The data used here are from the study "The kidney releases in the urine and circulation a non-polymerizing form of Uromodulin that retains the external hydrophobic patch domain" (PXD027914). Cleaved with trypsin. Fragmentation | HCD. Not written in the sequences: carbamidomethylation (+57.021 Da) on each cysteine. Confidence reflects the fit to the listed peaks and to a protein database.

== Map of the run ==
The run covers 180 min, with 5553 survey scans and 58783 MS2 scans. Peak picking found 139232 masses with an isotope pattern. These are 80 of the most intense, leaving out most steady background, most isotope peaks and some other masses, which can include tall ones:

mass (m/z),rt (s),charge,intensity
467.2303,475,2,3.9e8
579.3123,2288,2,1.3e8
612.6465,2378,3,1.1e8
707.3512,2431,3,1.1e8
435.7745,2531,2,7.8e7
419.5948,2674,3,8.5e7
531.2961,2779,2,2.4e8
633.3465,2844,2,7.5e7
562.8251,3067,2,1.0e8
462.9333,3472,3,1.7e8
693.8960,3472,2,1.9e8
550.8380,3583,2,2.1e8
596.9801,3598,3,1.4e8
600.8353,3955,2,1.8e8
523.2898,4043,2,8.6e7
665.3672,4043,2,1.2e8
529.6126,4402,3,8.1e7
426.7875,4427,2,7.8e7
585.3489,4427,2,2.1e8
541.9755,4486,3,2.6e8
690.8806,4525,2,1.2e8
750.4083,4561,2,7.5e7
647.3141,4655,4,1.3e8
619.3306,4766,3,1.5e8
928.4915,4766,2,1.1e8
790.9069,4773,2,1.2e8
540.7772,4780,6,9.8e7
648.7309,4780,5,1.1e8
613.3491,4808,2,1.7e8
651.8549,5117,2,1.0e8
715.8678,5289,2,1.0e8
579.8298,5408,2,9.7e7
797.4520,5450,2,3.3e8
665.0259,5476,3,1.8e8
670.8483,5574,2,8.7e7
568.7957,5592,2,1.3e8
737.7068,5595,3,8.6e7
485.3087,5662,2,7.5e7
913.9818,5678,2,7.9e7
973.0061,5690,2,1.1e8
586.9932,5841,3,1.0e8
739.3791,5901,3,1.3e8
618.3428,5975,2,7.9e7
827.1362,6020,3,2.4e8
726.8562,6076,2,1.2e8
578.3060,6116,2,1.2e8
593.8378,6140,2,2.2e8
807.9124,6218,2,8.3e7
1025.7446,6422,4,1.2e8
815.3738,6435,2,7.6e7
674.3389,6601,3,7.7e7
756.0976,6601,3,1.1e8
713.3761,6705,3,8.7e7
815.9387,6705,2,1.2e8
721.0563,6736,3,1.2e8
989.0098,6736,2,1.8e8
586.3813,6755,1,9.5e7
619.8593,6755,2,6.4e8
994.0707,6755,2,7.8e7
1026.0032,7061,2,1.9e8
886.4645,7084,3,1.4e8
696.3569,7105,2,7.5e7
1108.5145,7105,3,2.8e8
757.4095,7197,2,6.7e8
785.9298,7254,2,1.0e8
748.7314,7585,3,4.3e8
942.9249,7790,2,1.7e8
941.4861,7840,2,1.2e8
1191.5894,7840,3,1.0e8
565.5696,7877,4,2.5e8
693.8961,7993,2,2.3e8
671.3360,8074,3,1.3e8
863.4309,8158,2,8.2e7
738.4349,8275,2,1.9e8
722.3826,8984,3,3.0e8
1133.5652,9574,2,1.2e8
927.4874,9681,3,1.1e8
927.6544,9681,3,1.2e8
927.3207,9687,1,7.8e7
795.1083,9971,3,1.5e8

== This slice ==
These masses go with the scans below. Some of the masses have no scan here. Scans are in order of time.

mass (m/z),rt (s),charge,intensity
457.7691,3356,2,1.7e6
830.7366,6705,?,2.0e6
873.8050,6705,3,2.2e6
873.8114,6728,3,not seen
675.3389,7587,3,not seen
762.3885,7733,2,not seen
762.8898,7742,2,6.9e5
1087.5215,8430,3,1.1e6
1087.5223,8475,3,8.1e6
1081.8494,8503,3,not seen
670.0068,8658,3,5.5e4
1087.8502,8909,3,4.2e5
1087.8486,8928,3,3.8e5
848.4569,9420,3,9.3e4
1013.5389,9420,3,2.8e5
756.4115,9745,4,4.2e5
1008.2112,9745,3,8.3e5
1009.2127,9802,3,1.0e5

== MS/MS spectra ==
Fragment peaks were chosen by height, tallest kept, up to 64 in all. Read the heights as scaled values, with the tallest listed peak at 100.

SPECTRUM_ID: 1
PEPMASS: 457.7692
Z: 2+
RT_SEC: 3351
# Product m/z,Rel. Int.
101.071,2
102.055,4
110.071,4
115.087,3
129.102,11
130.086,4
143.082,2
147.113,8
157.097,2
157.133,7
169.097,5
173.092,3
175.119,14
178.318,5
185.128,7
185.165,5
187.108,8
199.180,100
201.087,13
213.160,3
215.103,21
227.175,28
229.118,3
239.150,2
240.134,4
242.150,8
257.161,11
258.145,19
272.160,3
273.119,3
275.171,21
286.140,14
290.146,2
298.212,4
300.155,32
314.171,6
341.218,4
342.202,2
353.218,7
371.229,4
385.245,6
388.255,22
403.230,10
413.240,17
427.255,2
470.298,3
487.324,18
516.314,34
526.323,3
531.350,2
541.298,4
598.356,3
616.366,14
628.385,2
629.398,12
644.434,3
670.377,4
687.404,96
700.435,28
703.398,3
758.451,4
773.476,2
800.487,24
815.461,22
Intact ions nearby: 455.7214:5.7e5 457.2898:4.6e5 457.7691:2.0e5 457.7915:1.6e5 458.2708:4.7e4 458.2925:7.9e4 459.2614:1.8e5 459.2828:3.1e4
Ion assignments: 175.119 y1 +R | 290.146 y2 +D | 403.230 y3 +I | 516.314 y4 +L | 629.398 y5 +I | 700.435 y6 +A | 815.461 y7 +D | 215.103 b2 +VD | 286.140 b3 +A | 273.119 y2-NH3 | 187.108 a2 | 258.145 a3 | 298.212 int(AIL) | 300.155 int(DAI) | 342.202 int(LID) | 413.240 int(DAIL)
Top hit: VDAILIDR [0.98]

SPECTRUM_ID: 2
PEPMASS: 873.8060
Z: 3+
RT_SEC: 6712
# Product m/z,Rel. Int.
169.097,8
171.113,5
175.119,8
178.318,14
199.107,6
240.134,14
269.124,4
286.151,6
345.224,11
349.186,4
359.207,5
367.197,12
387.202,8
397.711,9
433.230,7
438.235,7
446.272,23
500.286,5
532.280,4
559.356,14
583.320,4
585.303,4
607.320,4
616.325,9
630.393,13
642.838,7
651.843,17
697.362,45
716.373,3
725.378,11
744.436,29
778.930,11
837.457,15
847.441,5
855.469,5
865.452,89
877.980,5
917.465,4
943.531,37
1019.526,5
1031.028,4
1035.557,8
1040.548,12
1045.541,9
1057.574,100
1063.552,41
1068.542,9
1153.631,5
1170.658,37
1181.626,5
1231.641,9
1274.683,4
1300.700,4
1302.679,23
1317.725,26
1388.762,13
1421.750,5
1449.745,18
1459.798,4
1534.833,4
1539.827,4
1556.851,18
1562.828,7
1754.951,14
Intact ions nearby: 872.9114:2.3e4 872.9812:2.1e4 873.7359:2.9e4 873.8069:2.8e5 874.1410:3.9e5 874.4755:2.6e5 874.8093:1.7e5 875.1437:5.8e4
Ion assignments: 175.119 y1 +R | 345.224 y3 +GL | 446.272 y4 +T | 559.356 y5 +I | 630.393 y6 +A | 744.436 y7 +N | 943.531 y9 +AQ | 1057.574 y10 +N | 1170.658 y11 +I | 1317.725 y12 +F | 1388.762 y13 +A | 1459.798 y14 +A | 1556.851 y15 +P | 778.930 y15++ | 1754.951 y17 +PT | 877.980 y17++ | 286.151 b2 +ER | 583.320 b5 +PVT | 697.362 b6 +N | 349.186 b6++ | 397.711 b7++ +P | 865.452 b8 +A | 433.230 b8++ | 1063.552 b10 +PT | 532.280 b10++ | 1231.641 b12 +PA | 616.325 b12++ | 1302.679 b13 +A | 651.843 b13++ | 1449.745 b14 +F | 725.378 b14++ | 1562.828 b15 +I | 1031.028 b20++ | 855.469 y8-NH3 | 1040.548 y10-NH3 | 1153.631 y11-NH3 | 1300.700 y12-NH3 | 1539.827 y15-NH3 | 269.124 b2-NH3 | 847.441 b8-H2O | 1045.541 b10-H2O | 607.320 b12-H2O++ | 642.838 b13-H2O++ | 716.373 b14-H2O++ | 837.457 a8 | 1035.557 a10 | 1274.683 a13 | 1421.750 a14 | 1534.833 a15 | 169.097 int(PA) | 171.113 int(GL) | 199.107 int(PT) | 240.134 int(PAA) | 367.197 int(PAPT) | 387.202 int(PAAF) | 438.235 int(PTPAA) | 500.286 int(PAAFI) | 585.303 int(PTPAAF)
Top hit: ERPVTNPAPTPAAFINAQNAITGLR [0.99]

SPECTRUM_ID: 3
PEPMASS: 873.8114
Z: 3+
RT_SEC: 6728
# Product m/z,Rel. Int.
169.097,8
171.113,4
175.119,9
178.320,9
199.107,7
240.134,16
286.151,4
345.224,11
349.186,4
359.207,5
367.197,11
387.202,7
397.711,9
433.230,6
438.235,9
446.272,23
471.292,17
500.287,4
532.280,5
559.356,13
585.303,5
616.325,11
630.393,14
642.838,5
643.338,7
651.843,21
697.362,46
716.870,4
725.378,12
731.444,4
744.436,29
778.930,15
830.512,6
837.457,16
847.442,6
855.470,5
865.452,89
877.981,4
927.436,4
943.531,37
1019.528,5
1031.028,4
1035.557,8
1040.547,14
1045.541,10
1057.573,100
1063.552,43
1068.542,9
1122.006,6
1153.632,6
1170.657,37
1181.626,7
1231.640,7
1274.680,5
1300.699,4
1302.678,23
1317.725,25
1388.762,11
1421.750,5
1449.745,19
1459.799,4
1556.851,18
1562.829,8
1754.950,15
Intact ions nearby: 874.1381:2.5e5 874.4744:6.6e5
The same precursor as scan 2 and at about the same time. The peaks in common include that scan's y11, y12, y13, y14, y15, y15++, y17 and y17++.
Ion assignments: 175.119 y1 +R | 345.224 y3 +GL | 446.272 y4 +T | 559.356 y5 +I | 630.393 y6 +A | 744.436 y7 +N | 943.531 y9 +AQ | 1057.573 y10 +N | 1170.657 y11 +I | 1317.725 y12 +F | 1388.762 y13 +A | 1459.799 y14 +A | 1556.851 y15 +P | 778.930 y15++ | 1754.950 y17 +PT | 877.981 y17++ | 286.151 b2 +ER | 697.362 b6 | 349.186 b6++ | 397.711 b7++ +P | 865.452 b8 +A | 433.230 b8++ | 1063.552 b10 +PT | 532.280 b10++ | 1231.640 b12 +PA | 616.325 b12++ | 1302.678 b13 +A | 651.843 b13++ | 1449.745 b14 +F | 725.378 b14++ | 1562.829 b15 +I | 1031.028 b20++ | 855.470 y8-NH3 | 1040.547 y10-NH3 | 1153.632 y11-NH3 | 1300.699 y12-NH3 | 847.442 b8-H2O | 1045.541 b10-H2O | 642.838 b13-H2O++ | 716.870 b14-NH3++ | 837.457 a8 | 1035.557 a10 | 1274.680 a13 | 1421.750 a14 | 169.097 int(PA) | 171.113 int(GL) | 199.107 int(PT) | 240.134 int(PAA) | 367.197 int(PAPT) | 387.202 int(PAAF) | 438.235 int(PTPAA) | 500.287 int(PAAFI) | 585.303 int(PTPAAF) | 643.338 b13-H2O++ 13C
Top hit: ERPVTNPAPTPAAFINAQNAITGLR [0.90]

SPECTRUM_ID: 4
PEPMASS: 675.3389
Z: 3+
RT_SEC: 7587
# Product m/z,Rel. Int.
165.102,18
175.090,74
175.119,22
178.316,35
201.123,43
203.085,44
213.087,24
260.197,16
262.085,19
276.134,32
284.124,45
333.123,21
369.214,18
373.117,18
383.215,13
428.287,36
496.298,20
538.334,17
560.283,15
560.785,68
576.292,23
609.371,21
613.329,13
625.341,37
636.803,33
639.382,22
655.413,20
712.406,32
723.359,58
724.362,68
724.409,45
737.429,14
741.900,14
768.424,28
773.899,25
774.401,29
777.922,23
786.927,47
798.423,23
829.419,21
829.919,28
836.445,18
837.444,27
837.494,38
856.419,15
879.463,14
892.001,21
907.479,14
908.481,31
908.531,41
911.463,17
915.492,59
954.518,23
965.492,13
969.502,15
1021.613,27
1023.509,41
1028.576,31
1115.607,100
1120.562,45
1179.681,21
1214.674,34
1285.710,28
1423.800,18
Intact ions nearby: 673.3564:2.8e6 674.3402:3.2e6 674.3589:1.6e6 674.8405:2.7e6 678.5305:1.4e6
Ion assignments: 260.197 y2 +IK | 639.382 y5 +HEL | 768.424 y6 +E | 915.492 y7 +F | 1028.576 y8 +L | 1115.607 y9 +S | 1214.674 y10 +V | 1285.710 y11 +A | 773.899 y13++ +NM[Oxidation] | 911.463 y15++ +FQ | 203.085 b2 +AM | 741.900 y13-CH4SO++ | 829.419 y14-NH3++ | 879.463 y15-CH4SO++ | 175.090 a2 | 333.123 int(NM[Oxidation]A) | 774.401 y13++ 13C | 829.919 y14-NH3++ 13C
Top hit: AMFQNM[Oxidation]AVSLFEHELIK [0.99]
Apparently also in the isolation window: KAGPALAAGCTMVIKPASQTPFSALALVELAHR [z=5] - 175.119 y1 | 383.215 y3 | 496.298 y4 | 538.334 b6 | 609.371 b7 | 625.341 y5 | 724.409 y6 | 737.429 b9 | 837.494 y7 | 908.531 y8 | 1021.613 y9 | 1179.681 y11 | 1423.800 y13

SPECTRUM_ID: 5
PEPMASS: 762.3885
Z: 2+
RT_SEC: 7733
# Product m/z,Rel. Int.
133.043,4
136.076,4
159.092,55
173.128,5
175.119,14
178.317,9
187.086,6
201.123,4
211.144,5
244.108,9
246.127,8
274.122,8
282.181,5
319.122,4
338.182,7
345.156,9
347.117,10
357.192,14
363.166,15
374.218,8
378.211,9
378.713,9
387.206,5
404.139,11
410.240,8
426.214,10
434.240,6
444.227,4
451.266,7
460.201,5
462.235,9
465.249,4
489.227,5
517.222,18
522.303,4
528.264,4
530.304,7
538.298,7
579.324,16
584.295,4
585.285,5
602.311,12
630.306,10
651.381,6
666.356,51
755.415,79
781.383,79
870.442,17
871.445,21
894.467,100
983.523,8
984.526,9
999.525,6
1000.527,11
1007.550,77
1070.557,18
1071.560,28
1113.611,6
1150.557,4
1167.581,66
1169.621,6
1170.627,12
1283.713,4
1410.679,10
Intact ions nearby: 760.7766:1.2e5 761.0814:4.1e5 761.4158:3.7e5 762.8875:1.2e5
Ion assignments: 175.119 y1 +R | 338.182 y2 +Y | 451.266 y3 +L | 522.303 y4 +A | 579.324 y5 +G | 666.356 y6 +S | 781.383 y7 +D | 894.467 y8 +L | 1007.550 y9 +L | 1167.581 y10 +C | 584.295 y10++ | 1410.679 y12 +GW | 357.192 b3 +LGW | 517.222 b4 +C | 630.306 b5 +L | 434.240 y3-NH3 | 1150.557 y10-NH3 | 489.227 a4 | 602.311 a5 | 244.108 int(GW) | 246.127 int(CL-CO) | 274.122 int(CL) | 319.122 int(WC-CO) | 347.117 int(WC) | 387.206 int(CLL) | 404.139 int(GWC) | 460.201 int(WCL) | 133.043 imm. C(cam) | 136.076 imm. Y | 159.092 imm. W
Top hit: LGWCLLDSGALYR [0.99]

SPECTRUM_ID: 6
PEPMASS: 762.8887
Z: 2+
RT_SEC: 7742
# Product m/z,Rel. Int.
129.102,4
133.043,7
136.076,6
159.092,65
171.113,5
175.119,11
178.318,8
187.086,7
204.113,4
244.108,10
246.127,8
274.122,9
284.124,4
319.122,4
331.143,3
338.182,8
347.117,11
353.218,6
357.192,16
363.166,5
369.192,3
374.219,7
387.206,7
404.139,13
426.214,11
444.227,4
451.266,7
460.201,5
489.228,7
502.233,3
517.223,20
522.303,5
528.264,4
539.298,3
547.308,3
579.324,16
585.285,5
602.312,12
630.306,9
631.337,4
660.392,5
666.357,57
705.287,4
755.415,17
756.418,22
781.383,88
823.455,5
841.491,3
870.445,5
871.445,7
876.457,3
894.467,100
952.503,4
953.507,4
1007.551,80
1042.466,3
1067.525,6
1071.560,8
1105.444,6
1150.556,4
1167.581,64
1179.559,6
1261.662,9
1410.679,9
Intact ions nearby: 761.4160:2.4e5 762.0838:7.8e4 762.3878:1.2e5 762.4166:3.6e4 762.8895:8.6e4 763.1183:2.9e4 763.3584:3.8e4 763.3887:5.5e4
Ion assignments: 175.119 y1 +R | 338.182 y2 +Y | 451.266 y3 +L | 522.303 y4 +A | 579.324 y5 +G | 666.357 y6 +S | 781.383 y7 +D | 894.467 y8 +L | 1007.551 y9 +L | 1167.581 y10 +C | 1410.679 y12 +GW | 171.113 b2 +LG | 357.192 b3 +W | 517.223 b4 +C | 630.306 b5 +L | 876.457 y8-H2O | 1150.556 y10-NH3 | 489.228 a4 | 602.312 a5 | 244.108 int(GW) | 246.127 int(CL-CO) | 274.122 int(CL) | 319.122 int(WC-CO) | 347.117 int(WC) | 387.206 int(CLL) | 404.139 int(GWC) | 460.201 int(WCL) | 502.233 int(CLLD) | 133.043 imm. C(cam) | 136.076 imm. Y | 159.092 imm. W
Top hit: LGWCLLDSGALYR selected as M+1 [0.99]

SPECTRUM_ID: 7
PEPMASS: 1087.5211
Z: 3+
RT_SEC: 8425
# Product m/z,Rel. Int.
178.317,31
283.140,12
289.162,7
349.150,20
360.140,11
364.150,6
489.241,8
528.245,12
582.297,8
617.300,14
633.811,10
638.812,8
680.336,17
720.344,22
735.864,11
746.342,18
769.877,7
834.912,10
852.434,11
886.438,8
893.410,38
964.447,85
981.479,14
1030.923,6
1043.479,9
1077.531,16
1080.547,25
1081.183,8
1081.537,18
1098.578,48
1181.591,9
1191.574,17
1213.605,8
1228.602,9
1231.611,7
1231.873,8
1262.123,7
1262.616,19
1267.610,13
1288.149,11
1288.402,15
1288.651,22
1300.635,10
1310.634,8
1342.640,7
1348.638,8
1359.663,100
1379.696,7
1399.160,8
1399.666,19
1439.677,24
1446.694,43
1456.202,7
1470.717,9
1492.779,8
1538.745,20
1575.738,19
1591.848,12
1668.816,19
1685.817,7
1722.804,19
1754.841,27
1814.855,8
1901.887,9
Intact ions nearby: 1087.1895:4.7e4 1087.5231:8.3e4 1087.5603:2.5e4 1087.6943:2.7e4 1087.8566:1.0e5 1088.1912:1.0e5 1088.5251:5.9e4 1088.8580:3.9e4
Ion assignments: 289.162 y2 +NR | 489.241 y4 +AE | 617.300 y5 +Q | 746.342 y6 +E | 893.410 y7 +F | 964.447 y8 +A | 1077.531 y9 +I | 1191.574 y10 +N | 1262.616 y11 +A | 1359.663 y12 +P | 680.336 y12++ | 1446.694 y13 +S | 1575.738 y14 +E | 1722.804 y15 +F | 582.297 b5 | 852.434 b8 +NGV | 981.479 b9 +E | 1080.547 b10 +V | 1181.591 b11 +T | 1310.634 b12 +E | 1439.677 b13 +E | 720.344 b13++ | 1538.745 b14 +V | 769.877 b14++ | 1685.817 b15 +F | 1814.855 b16 +E | 1901.887 b17 +S | 1342.640 y12-NH3 | 283.140 int(PAN) | 360.140 int(TEE) | 364.150 int(FES)
Top hit: YPHLANGVEVTEEVFESPANIAFEQAENR [0.99]

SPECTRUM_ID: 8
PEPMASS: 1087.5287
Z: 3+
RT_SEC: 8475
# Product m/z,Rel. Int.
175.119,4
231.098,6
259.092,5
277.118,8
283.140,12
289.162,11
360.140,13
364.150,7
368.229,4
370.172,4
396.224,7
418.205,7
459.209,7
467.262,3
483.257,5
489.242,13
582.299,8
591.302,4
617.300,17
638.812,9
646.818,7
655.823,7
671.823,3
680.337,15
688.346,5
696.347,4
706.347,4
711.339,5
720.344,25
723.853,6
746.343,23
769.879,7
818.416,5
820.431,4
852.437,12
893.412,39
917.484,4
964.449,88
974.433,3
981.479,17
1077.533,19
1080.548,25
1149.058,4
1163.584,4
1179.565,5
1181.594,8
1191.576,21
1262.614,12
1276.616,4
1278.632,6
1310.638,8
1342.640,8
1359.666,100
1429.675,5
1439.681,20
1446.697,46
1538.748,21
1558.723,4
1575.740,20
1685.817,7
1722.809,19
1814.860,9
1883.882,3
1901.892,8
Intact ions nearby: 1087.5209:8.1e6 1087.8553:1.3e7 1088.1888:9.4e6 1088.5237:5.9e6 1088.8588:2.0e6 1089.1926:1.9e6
The same precursor as scan 7. Shared peaks include that scan's y9, y10, y11, y12, y12++, y13, y14 and y15.
Ion assignments: 175.119 y1 +R | 289.162 y2 +N | 418.205 y3 +E | 489.242 y4 +A | 617.300 y5 +Q | 746.343 y6 +E | 893.412 y7 +F | 964.449 y8 +A | 1077.533 y9 +I | 1191.576 y10 +N | 1262.614 y11 +A | 1359.666 y12 +P | 680.337 y12++ | 1446.697 y13 +S | 723.853 y13++ | 1575.740 y14 +E | 1722.809 y15 +F | 582.299 b5 | 696.347 b6 +N | 852.437 b8 +GV | 981.479 b9 +E | 1080.548 b10 +V | 1181.594 b11 +T | 591.302 b11++ | 1310.638 b12 +E | 655.823 b12++ | 1439.681 b13 +E | 720.344 b13++ | 1538.748 b14 +V | 769.879 b14++ | 1685.817 b15 +F | 1814.860 b16 +E | 1901.892 b17 +S | 1149.058 b21++ | 1342.640 y12-NH3 | 671.823 y12-NH3++ | 1429.675 y13-NH3 | 1558.723 y14-NH3 | 1163.584 b11-H2O | 646.818 b12-H2O++ | 711.339 b13-H2O++ | 1883.882 b17-H2O | 231.098 int(TE) | 259.092 int(EE) | 277.118 int(FE) | 283.140 int(PAN) | 360.140 int(TEE) | 364.150 int(FES) | 370.172 int(SPAN) | 396.224 int(PANI) | 459.209 int(EVTE) | 467.262 int(PANIA)
Top hit: YPHLANGVEVTEEVFESPANIAFEQAENR [0.90]

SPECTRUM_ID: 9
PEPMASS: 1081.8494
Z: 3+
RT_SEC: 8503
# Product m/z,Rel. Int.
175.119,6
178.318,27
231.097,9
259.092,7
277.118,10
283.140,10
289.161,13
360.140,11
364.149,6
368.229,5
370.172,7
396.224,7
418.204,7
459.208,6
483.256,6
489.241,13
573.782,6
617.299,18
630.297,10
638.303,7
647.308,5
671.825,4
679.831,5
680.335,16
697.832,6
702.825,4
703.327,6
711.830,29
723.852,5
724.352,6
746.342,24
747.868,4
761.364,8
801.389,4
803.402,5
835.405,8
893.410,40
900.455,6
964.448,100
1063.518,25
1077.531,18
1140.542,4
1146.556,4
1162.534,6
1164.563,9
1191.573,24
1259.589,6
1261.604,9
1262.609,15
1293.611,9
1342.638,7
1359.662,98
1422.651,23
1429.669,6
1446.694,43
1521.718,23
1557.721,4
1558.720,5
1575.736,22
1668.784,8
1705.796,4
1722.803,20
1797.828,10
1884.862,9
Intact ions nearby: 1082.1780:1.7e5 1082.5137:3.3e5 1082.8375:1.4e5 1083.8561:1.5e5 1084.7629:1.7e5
Against scan 7, this peptide measures about 17.02 Da lighter. Shared peaks include that scan's y9, y10, y11, y12, y12++, y13, y14 and y15. Shifted by that mass: that scan's b8 to 835.405, b9 to 964.448, b10 to 1063.518, b11 to 1164.563, b12 to 1293.611.
Ion assignments: 175.119 y1 +R | 289.161 y2 +N | 418.204 y3 +E | 489.241 y4 +A | 617.299 y5 +Q | 746.342 y6 +E | 893.410 y7 +F | 1077.531 y9 +IA | 1191.573 y10 +N | 1262.609 y11 +A | 1359.662 y12 +P | 680.335 y12++ | 1446.694 y13 +S | 723.852 y13++ | 1575.736 y14 +E | 1722.803 y15 +F | 835.405 b8 | 964.448 b9 +E | 1063.518 b10 +V | 1164.563 b11 +T | 1293.611 b12 +E | 647.308 b12++ | 1422.651 b13 +E | 711.830 b13++ | 1521.718 b14 +V | 761.364 b14++ | 1668.784 b15 +F | 1797.828 b16 +E | 1884.862 b17 +S | 1140.542 b21++ | 1342.638 y12-NH3 | 671.825 y12-NH3++ | 1429.669 y13-NH3 | 1557.721 y14-H2O | 1558.720 y14-NH3 | 1146.556 b11-H2O | 573.782 b11-H2O++ | 638.303 b12-H2O++ | 702.825 b13-H2O++ | 231.097 int(TE) | 259.092 int(EE) | 277.118 int(FE) | 283.140 int(PAN) | 360.140 int(TEE) | 364.149 int(FES) | 370.172 int(SPAN) | 396.224 int(PANI) | 459.208 int(EVTE) | 703.327 b13-H2O++ 13C | 724.352 y13++ 13C
Top hit: YPHLAN[Ammonia-loss]GVEVTEEVFESPANIAFEQAENR [0.65]

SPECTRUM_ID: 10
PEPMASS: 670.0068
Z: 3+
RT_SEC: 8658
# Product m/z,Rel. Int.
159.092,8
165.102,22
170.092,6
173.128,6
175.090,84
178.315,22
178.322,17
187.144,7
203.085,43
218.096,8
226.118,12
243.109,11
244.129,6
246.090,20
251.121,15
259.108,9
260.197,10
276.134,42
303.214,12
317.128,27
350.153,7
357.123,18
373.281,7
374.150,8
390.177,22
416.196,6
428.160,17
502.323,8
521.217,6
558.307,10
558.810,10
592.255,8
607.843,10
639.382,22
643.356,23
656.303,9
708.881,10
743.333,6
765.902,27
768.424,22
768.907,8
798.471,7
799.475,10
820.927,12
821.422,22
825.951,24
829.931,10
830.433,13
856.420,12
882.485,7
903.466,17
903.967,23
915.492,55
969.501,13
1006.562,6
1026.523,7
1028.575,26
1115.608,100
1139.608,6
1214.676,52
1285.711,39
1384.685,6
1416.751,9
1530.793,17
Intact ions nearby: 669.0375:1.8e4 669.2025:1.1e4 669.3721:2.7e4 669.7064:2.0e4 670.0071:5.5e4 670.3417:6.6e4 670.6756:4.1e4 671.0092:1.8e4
Compared with scan 4, the neutral mass is about 16.00 Da lighter. Recurring here: scan 4's y2, y5, y6, y7, y8, y9, y10 and y11. Moved by the same mass, divided by the ion's charge: scan 4's y13++ to 765.902, y15++ to 903.466.
Ion assignments: 260.197 y2 +IK | 373.281 y3 +L | 187.144 y3++ | 502.323 y4 +E | 639.382 y5 +H | 768.424 y6 +E | 915.492 y7 +F | 1028.575 y8 +L | 1115.608 y9 +S | 558.307 y9++ | 1214.676 y10 +V | 607.843 y10++ | 1285.711 y11 +A | 643.356 y11++ | 1416.751 y12 +M | 708.881 y12++ | 1530.793 y13 +N | 765.902 y13++ | 829.931 y14++ +Q | 903.466 y15++ +F | 203.085 b2 +AM | 350.153 b3 +F | 592.255 b5 +QN | 820.927 y14-H2O++ | 821.422 y14-NH3++ | 175.090 a2 | 218.096 int(NM-CO) | 243.109 int(QN) | 246.090 int(NM) | 276.134 int(FQ) | 317.128 int(NMA) | 374.150 int(QNM) | 390.177 int(FQN) | 416.196 int(NMAV) | 521.217 int(MFQN) | 558.810 y9++ 13C | 830.433 y14++ 13C | 903.967 y15++ 13C
Top hit: AMFQNMAVSLFEHELIK [0.99]

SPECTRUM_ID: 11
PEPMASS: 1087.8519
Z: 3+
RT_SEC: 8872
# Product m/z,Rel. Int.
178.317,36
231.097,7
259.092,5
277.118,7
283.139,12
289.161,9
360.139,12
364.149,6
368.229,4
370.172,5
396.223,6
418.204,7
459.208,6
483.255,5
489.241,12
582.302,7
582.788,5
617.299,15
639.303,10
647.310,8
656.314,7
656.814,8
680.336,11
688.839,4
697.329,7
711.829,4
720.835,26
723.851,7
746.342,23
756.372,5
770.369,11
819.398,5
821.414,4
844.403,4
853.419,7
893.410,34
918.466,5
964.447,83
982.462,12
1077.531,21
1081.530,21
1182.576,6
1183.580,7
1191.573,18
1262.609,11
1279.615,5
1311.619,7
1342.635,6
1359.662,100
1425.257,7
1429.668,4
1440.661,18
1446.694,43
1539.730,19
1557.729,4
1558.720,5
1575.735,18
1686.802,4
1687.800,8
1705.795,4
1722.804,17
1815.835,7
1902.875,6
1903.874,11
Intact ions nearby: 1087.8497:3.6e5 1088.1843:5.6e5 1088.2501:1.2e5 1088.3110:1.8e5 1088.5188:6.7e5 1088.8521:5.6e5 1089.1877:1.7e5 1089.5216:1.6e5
Compared with scan 8, the neutral mass is about 0.97 Da heavier. Shared peaks include that scan's y10, y11, y12, y12++, y13, y13++, y14 and y15. Moved by the same mass: that scan's b6 to 697.329, b8 to 853.419, b9 to 982.462, b10 to 1081.530, b11 to 1182.576.
Ion assignments: 289.161 y2 +NR | 418.204 y3 +E | 489.241 y4 +A | 617.299 y5 +Q | 746.342 y6 +E | 893.410 y7 +F | 964.447 y8 +A | 1077.531 y9 +I | 1191.573 y10 +N | 1262.609 y11 +A | 1359.662 y12 +P | 680.336 y12++ | 1446.694 y13 +S | 723.851 y13++ | 1575.735 y14 +E | 1722.804 y15 +F | 582.302 b5 | 697.329 b6 +N[Deamidated] | 853.419 b8 +GV | 982.462 b9 +E | 1081.530 b10 +V | 1182.576 b11 +T | 1311.619 b12 +E | 656.314 b12++ | 1440.661 b13 +E | 720.835 b13++ | 1539.730 b14 +V | 770.369 b14++ | 1686.802 b15 +F | 1815.835 b16 +E | 1902.875 b17 +S | 1342.635 y12-NH3 | 1429.668 y13-NH3 | 1557.729 y14-H2O | 1558.720 y14-NH3 | 582.788 b11-H2O++ | 647.310 b12-H2O++ | 711.829 b13-H2O++ | 231.097 int(TE) | 259.092 int(EE) | 277.118 int(FE) | 283.139 int(PAN) | 360.139 int(TEE) | 364.149 int(FES) | 370.172 int(SPAN) | 396.223 int(PANI) | 459.208 int(EVTE) | 656.814 b12++ 13C | 1183.580 b11 13C | 1687.800 b15 13C | 1903.874 b17 13C
Top hit: YPHLAN[Deamidated]GVEVTEEVFESPANIAFEQAENR [0.98]

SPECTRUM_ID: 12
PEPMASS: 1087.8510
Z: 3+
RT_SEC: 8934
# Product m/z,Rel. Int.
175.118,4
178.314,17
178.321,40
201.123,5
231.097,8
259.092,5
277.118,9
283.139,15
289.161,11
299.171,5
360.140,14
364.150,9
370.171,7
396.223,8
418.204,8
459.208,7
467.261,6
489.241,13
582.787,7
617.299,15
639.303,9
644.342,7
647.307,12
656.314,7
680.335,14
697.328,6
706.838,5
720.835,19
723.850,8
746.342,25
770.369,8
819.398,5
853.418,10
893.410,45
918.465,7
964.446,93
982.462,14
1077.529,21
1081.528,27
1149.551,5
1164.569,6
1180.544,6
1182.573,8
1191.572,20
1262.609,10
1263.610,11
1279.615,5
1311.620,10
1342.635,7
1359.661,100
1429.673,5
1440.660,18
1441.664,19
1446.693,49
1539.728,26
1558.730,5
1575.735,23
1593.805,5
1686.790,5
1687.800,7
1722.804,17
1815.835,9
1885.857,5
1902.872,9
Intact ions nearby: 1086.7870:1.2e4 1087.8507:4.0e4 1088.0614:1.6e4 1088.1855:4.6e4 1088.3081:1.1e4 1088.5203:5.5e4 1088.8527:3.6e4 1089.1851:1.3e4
Same precursor as scan 11. Recurring here: that scan's y10, y11, y12, y12++, y13, y13++, y14 and y15.
Ion assignments: 175.118 y1 +R | 289.161 y2 +N | 418.204 y3 +E | 489.241 y4 +A | 617.299 y5 +Q | 746.342 y6 +E | 893.410 y7 +F | 964.446 y8 +A | 1077.529 y9 +I | 1191.572 y10 +N | 1262.609 y11 +A | 1359.661 y12 +P | 680.335 y12++ | 1446.693 y13 +S | 723.850 y13++ | 1575.735 y14 +E | 1722.804 y15 +F | 697.328 b6 | 853.418 b8 +GV | 982.462 b9 +E | 1081.528 b10 +V | 1182.573 b11 +T | 1311.620 b12 +E | 656.314 b12++ | 1440.660 b13 +E | 720.835 b13++ | 1539.728 b14 +V | 770.369 b14++ | 1686.790 b15 +F | 1815.835 b16 +E | 1902.872 b17 +S | 1149.551 b21++ | 1342.635 y12-NH3 | 1429.673 y13-NH3 | 1164.569 b11-H2O | 582.787 b11-H2O++ | 647.307 b12-H2O++ | 1885.857 b17-NH3 | 201.123 int(VT) | 231.097 int(TE) | 259.092 int(EE) | 277.118 int(FE) | 283.139 int(PAN) | 299.171 int(ANI) | 360.140 int(TEE) | 364.150 int(FES) | 370.171 int(SPAN) | 396.223 int(PANI) | 459.208 int(EVTE) | 467.261 int(PANIA) | 1263.610 y11 13C | 1441.664 b13 13C | 1687.800 b15 13C
Top hit: YPHLAN[Deamidated]GVEVTEEVFESPANIAFEQAENR [0.90]

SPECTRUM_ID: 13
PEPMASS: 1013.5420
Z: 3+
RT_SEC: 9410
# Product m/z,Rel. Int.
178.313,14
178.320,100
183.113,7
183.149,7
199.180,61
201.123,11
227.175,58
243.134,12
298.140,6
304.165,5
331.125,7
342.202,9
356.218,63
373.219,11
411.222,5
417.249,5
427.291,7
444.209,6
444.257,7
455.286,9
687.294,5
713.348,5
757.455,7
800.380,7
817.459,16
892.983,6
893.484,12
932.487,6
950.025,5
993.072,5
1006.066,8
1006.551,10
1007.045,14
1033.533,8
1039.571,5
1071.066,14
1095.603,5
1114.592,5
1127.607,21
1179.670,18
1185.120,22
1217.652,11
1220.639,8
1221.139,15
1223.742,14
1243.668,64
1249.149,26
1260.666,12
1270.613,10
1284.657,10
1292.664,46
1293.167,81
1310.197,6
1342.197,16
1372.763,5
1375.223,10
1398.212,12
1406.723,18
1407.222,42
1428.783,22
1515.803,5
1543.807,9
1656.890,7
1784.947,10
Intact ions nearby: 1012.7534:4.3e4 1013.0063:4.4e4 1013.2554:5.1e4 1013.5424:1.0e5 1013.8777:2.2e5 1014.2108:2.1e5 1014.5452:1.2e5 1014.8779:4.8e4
Ion assignments: 373.219 y3 +PTR | 444.257 y4 +A | 817.459 y7 +LLM[Oxidation] | 932.487 y8 +D | 1033.533 y9 +T | 1243.668 y11 +PL | 1428.783 y13 +GK | 1543.807 y14 +D | 1656.890 y15 +L | 1784.947 y16 +Q | 892.983 y16++ | 1006.551 y18++ +NI | 1071.066 y19++ +E | 1127.607 y20++ +I | 1185.120 y21++ +D | 1220.639 y22++ +A | 1249.149 y23++ +G | 1292.664 y24++ +S | 1342.197 y25++ +V | 1406.723 y26++ +E | 227.175 b2 +II | 356.218 b3 +E | 455.286 b4 +V | 1179.670 y11-CH4SO | 1095.603 y20-CH4SO++ | 1260.666 y24-CH4SO++ | 1310.197 y25-CH4SO++ | 1398.212 y26-NH3++ | 199.180 a2 | 427.291 a4 | 243.134 int(IE) | 331.125 int(SGAD) | 342.202 int(IEV) | 893.484 y16++ 13C | 1007.045 y18++ 13C | 1221.139 y22++ 13C | 1293.167 y24++ 13C | 1407.222 y26++ 13C
Top hit: IIEVSGADIENIQLDGKPLTDLLM[Oxidation]APTR [0.99]

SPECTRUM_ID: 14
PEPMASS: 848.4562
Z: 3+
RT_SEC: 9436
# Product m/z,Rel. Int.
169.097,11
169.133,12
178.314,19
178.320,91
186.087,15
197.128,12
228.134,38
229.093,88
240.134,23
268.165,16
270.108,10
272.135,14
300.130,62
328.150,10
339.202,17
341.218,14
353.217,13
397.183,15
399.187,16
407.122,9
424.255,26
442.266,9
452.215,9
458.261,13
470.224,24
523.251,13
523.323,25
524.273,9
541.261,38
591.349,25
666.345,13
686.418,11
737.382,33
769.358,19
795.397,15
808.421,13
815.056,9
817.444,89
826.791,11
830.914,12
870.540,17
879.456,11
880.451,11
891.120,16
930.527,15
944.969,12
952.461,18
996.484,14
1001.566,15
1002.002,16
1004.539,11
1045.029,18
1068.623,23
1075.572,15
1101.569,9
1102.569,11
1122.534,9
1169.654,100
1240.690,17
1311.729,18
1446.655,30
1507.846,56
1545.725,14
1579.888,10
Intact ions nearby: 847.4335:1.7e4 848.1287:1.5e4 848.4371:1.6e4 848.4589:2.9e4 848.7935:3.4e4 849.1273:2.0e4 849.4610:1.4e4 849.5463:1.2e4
Ion assignments: -
Top hit: no peptide assigned

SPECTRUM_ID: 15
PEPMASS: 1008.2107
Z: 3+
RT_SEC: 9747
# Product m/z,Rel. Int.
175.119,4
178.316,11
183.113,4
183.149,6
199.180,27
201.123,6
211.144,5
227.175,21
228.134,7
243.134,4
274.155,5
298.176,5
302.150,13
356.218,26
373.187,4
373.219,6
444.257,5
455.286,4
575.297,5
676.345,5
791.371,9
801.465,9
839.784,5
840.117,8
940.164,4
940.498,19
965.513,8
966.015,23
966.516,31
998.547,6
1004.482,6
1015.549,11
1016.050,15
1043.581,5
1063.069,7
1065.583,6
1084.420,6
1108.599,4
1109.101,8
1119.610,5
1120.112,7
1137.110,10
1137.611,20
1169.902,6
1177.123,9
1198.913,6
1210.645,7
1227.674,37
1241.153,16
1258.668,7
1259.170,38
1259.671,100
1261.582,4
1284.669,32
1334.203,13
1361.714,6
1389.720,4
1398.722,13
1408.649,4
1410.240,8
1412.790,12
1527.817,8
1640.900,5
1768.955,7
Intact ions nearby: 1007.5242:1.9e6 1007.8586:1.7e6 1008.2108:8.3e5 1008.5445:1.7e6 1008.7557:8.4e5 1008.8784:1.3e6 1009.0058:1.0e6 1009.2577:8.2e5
Relative to scan 13, this peptide measures about 15.99 Da lighter. The peaks in common include scan 13's b2, b3, b4, y3 and y4. Moved by the same mass: that scan's y7 to 801.465, y11 to 1227.674, y13 to 1412.790, y14 to 1527.817, y15 to 1640.900.
Ion assignments: 175.119 y1 +R | 373.219 y3 +PT | 444.257 y4 +A | 575.297 y5 +M | 801.465 y7 +LL | 1227.674 y11 | 1412.790 y13 +GK | 1527.817 y14 +D | 1640.900 y15 +L | 1768.955 y16 +Q | 998.547 y18++ +NI | 1063.069 y19++ +E | 1119.610 y20++ +I | 1177.123 y21++ +D | 1241.153 y23++ +GA | 1284.669 y24++ +S | 1334.203 y25++ +V | 1398.722 y26++ +E | 227.175 b2 +II | 356.218 b3 +E | 455.286 b4 +V | 1210.645 y11-NH3 | 1389.720 y26-H2O++ | 199.180 a2 | 1120.112 y20++ 13C
Top hit: IIEVSGADIENIQLDGKPLTDLLMAPTR [0.99]

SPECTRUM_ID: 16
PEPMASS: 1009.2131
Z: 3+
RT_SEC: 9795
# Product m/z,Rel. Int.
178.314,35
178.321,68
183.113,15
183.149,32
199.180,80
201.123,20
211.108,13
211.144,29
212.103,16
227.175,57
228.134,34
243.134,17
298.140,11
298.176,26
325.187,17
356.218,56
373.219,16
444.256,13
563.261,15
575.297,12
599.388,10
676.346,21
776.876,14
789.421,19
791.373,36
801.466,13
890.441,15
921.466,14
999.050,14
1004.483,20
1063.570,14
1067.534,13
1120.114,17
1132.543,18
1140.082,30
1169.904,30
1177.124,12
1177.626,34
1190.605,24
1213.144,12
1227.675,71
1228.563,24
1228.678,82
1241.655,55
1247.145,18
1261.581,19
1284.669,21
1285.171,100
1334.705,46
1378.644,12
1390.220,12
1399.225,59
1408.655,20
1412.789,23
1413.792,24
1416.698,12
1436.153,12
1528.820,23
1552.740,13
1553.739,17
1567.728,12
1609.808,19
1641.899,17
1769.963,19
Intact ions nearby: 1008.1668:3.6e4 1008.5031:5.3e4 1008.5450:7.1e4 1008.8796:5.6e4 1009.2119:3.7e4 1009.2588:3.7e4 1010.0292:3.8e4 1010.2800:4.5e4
Ion assignments: 373.219 y3 +PTR | 444.256 y4 +A | 575.297 y5 +M | 801.466 y7 +LL | 1227.675 y11 | 1412.789 y13 +GK | 999.050 y18++ | 1063.570 y19++ +E | 1120.114 y20++ +I | 1177.626 y21++ +D | 1213.144 y22++ +A | 1241.655 y23++ +G | 1285.171 y24++ +S | 1334.705 y25++ +V | 1399.225 y26++ +E | 227.175 b2 +II | 356.218 b3 +E | 1390.220 y26-H2O++ | 890.441 b17-NH3++ | 199.180 a2 | 183.149 int(PL-CO) | 211.144 int(PL) | 243.134 int(IE) | 1228.678 y11 13C | 1413.792 y13 13C
Top hit: IIEVSGADIEN[Deamidated]IQLDGKPLTDLLMAPTR selected as M+2 [0.50] / IIEVSGADIENIQ[Deamidated]LDGKPLTDLLMAPTR selected as M+2 [0.40]

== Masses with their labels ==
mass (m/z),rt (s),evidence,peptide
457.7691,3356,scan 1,VDAILIDR
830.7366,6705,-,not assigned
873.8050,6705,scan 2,ERPVTNPAPTPAAFINAQNAITGLR
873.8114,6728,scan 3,ERPVTNPAPTPAAFINAQNAITGLR
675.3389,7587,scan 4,AMFQNM[Oxidation]AVSLFEHELIK
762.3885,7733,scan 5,LGWCLLDSGALYR
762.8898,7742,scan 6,LGWCLLDSGALYR selected as M+1
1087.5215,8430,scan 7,YPHLANGVEVTEEVFESPANIAFEQAENR
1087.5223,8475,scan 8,YPHLANGVEVTEEVFESPANIAFEQAENR
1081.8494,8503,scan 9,YPHLAN[Ammonia-loss]GVEVTEEVFESPANIAFEQAENR (uncertain)
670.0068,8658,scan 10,AMFQNMAVSLFEHELIK
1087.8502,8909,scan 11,YPHLAN[Deamidated]GVEVTEEVFESPANIAFEQAENR
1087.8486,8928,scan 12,YPHLAN[Deamidated]GVEVTEEVFESPANIAFEQAENR
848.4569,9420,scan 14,not assigned
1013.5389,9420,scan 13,IIEVSGADIENIQLDGKPLTDLLM[Oxidation]APTR
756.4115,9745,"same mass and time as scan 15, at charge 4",IIEVSGADIENIQLDGKPLTDLLMAPTR
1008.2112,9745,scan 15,IIEVSGADIENIQLDGKPLTDLLMAPTR
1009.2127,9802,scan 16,IIEVSGADIEN[Deamidated]IQLDGKPLTDLLMAPTR selected as M+2 (uncertain)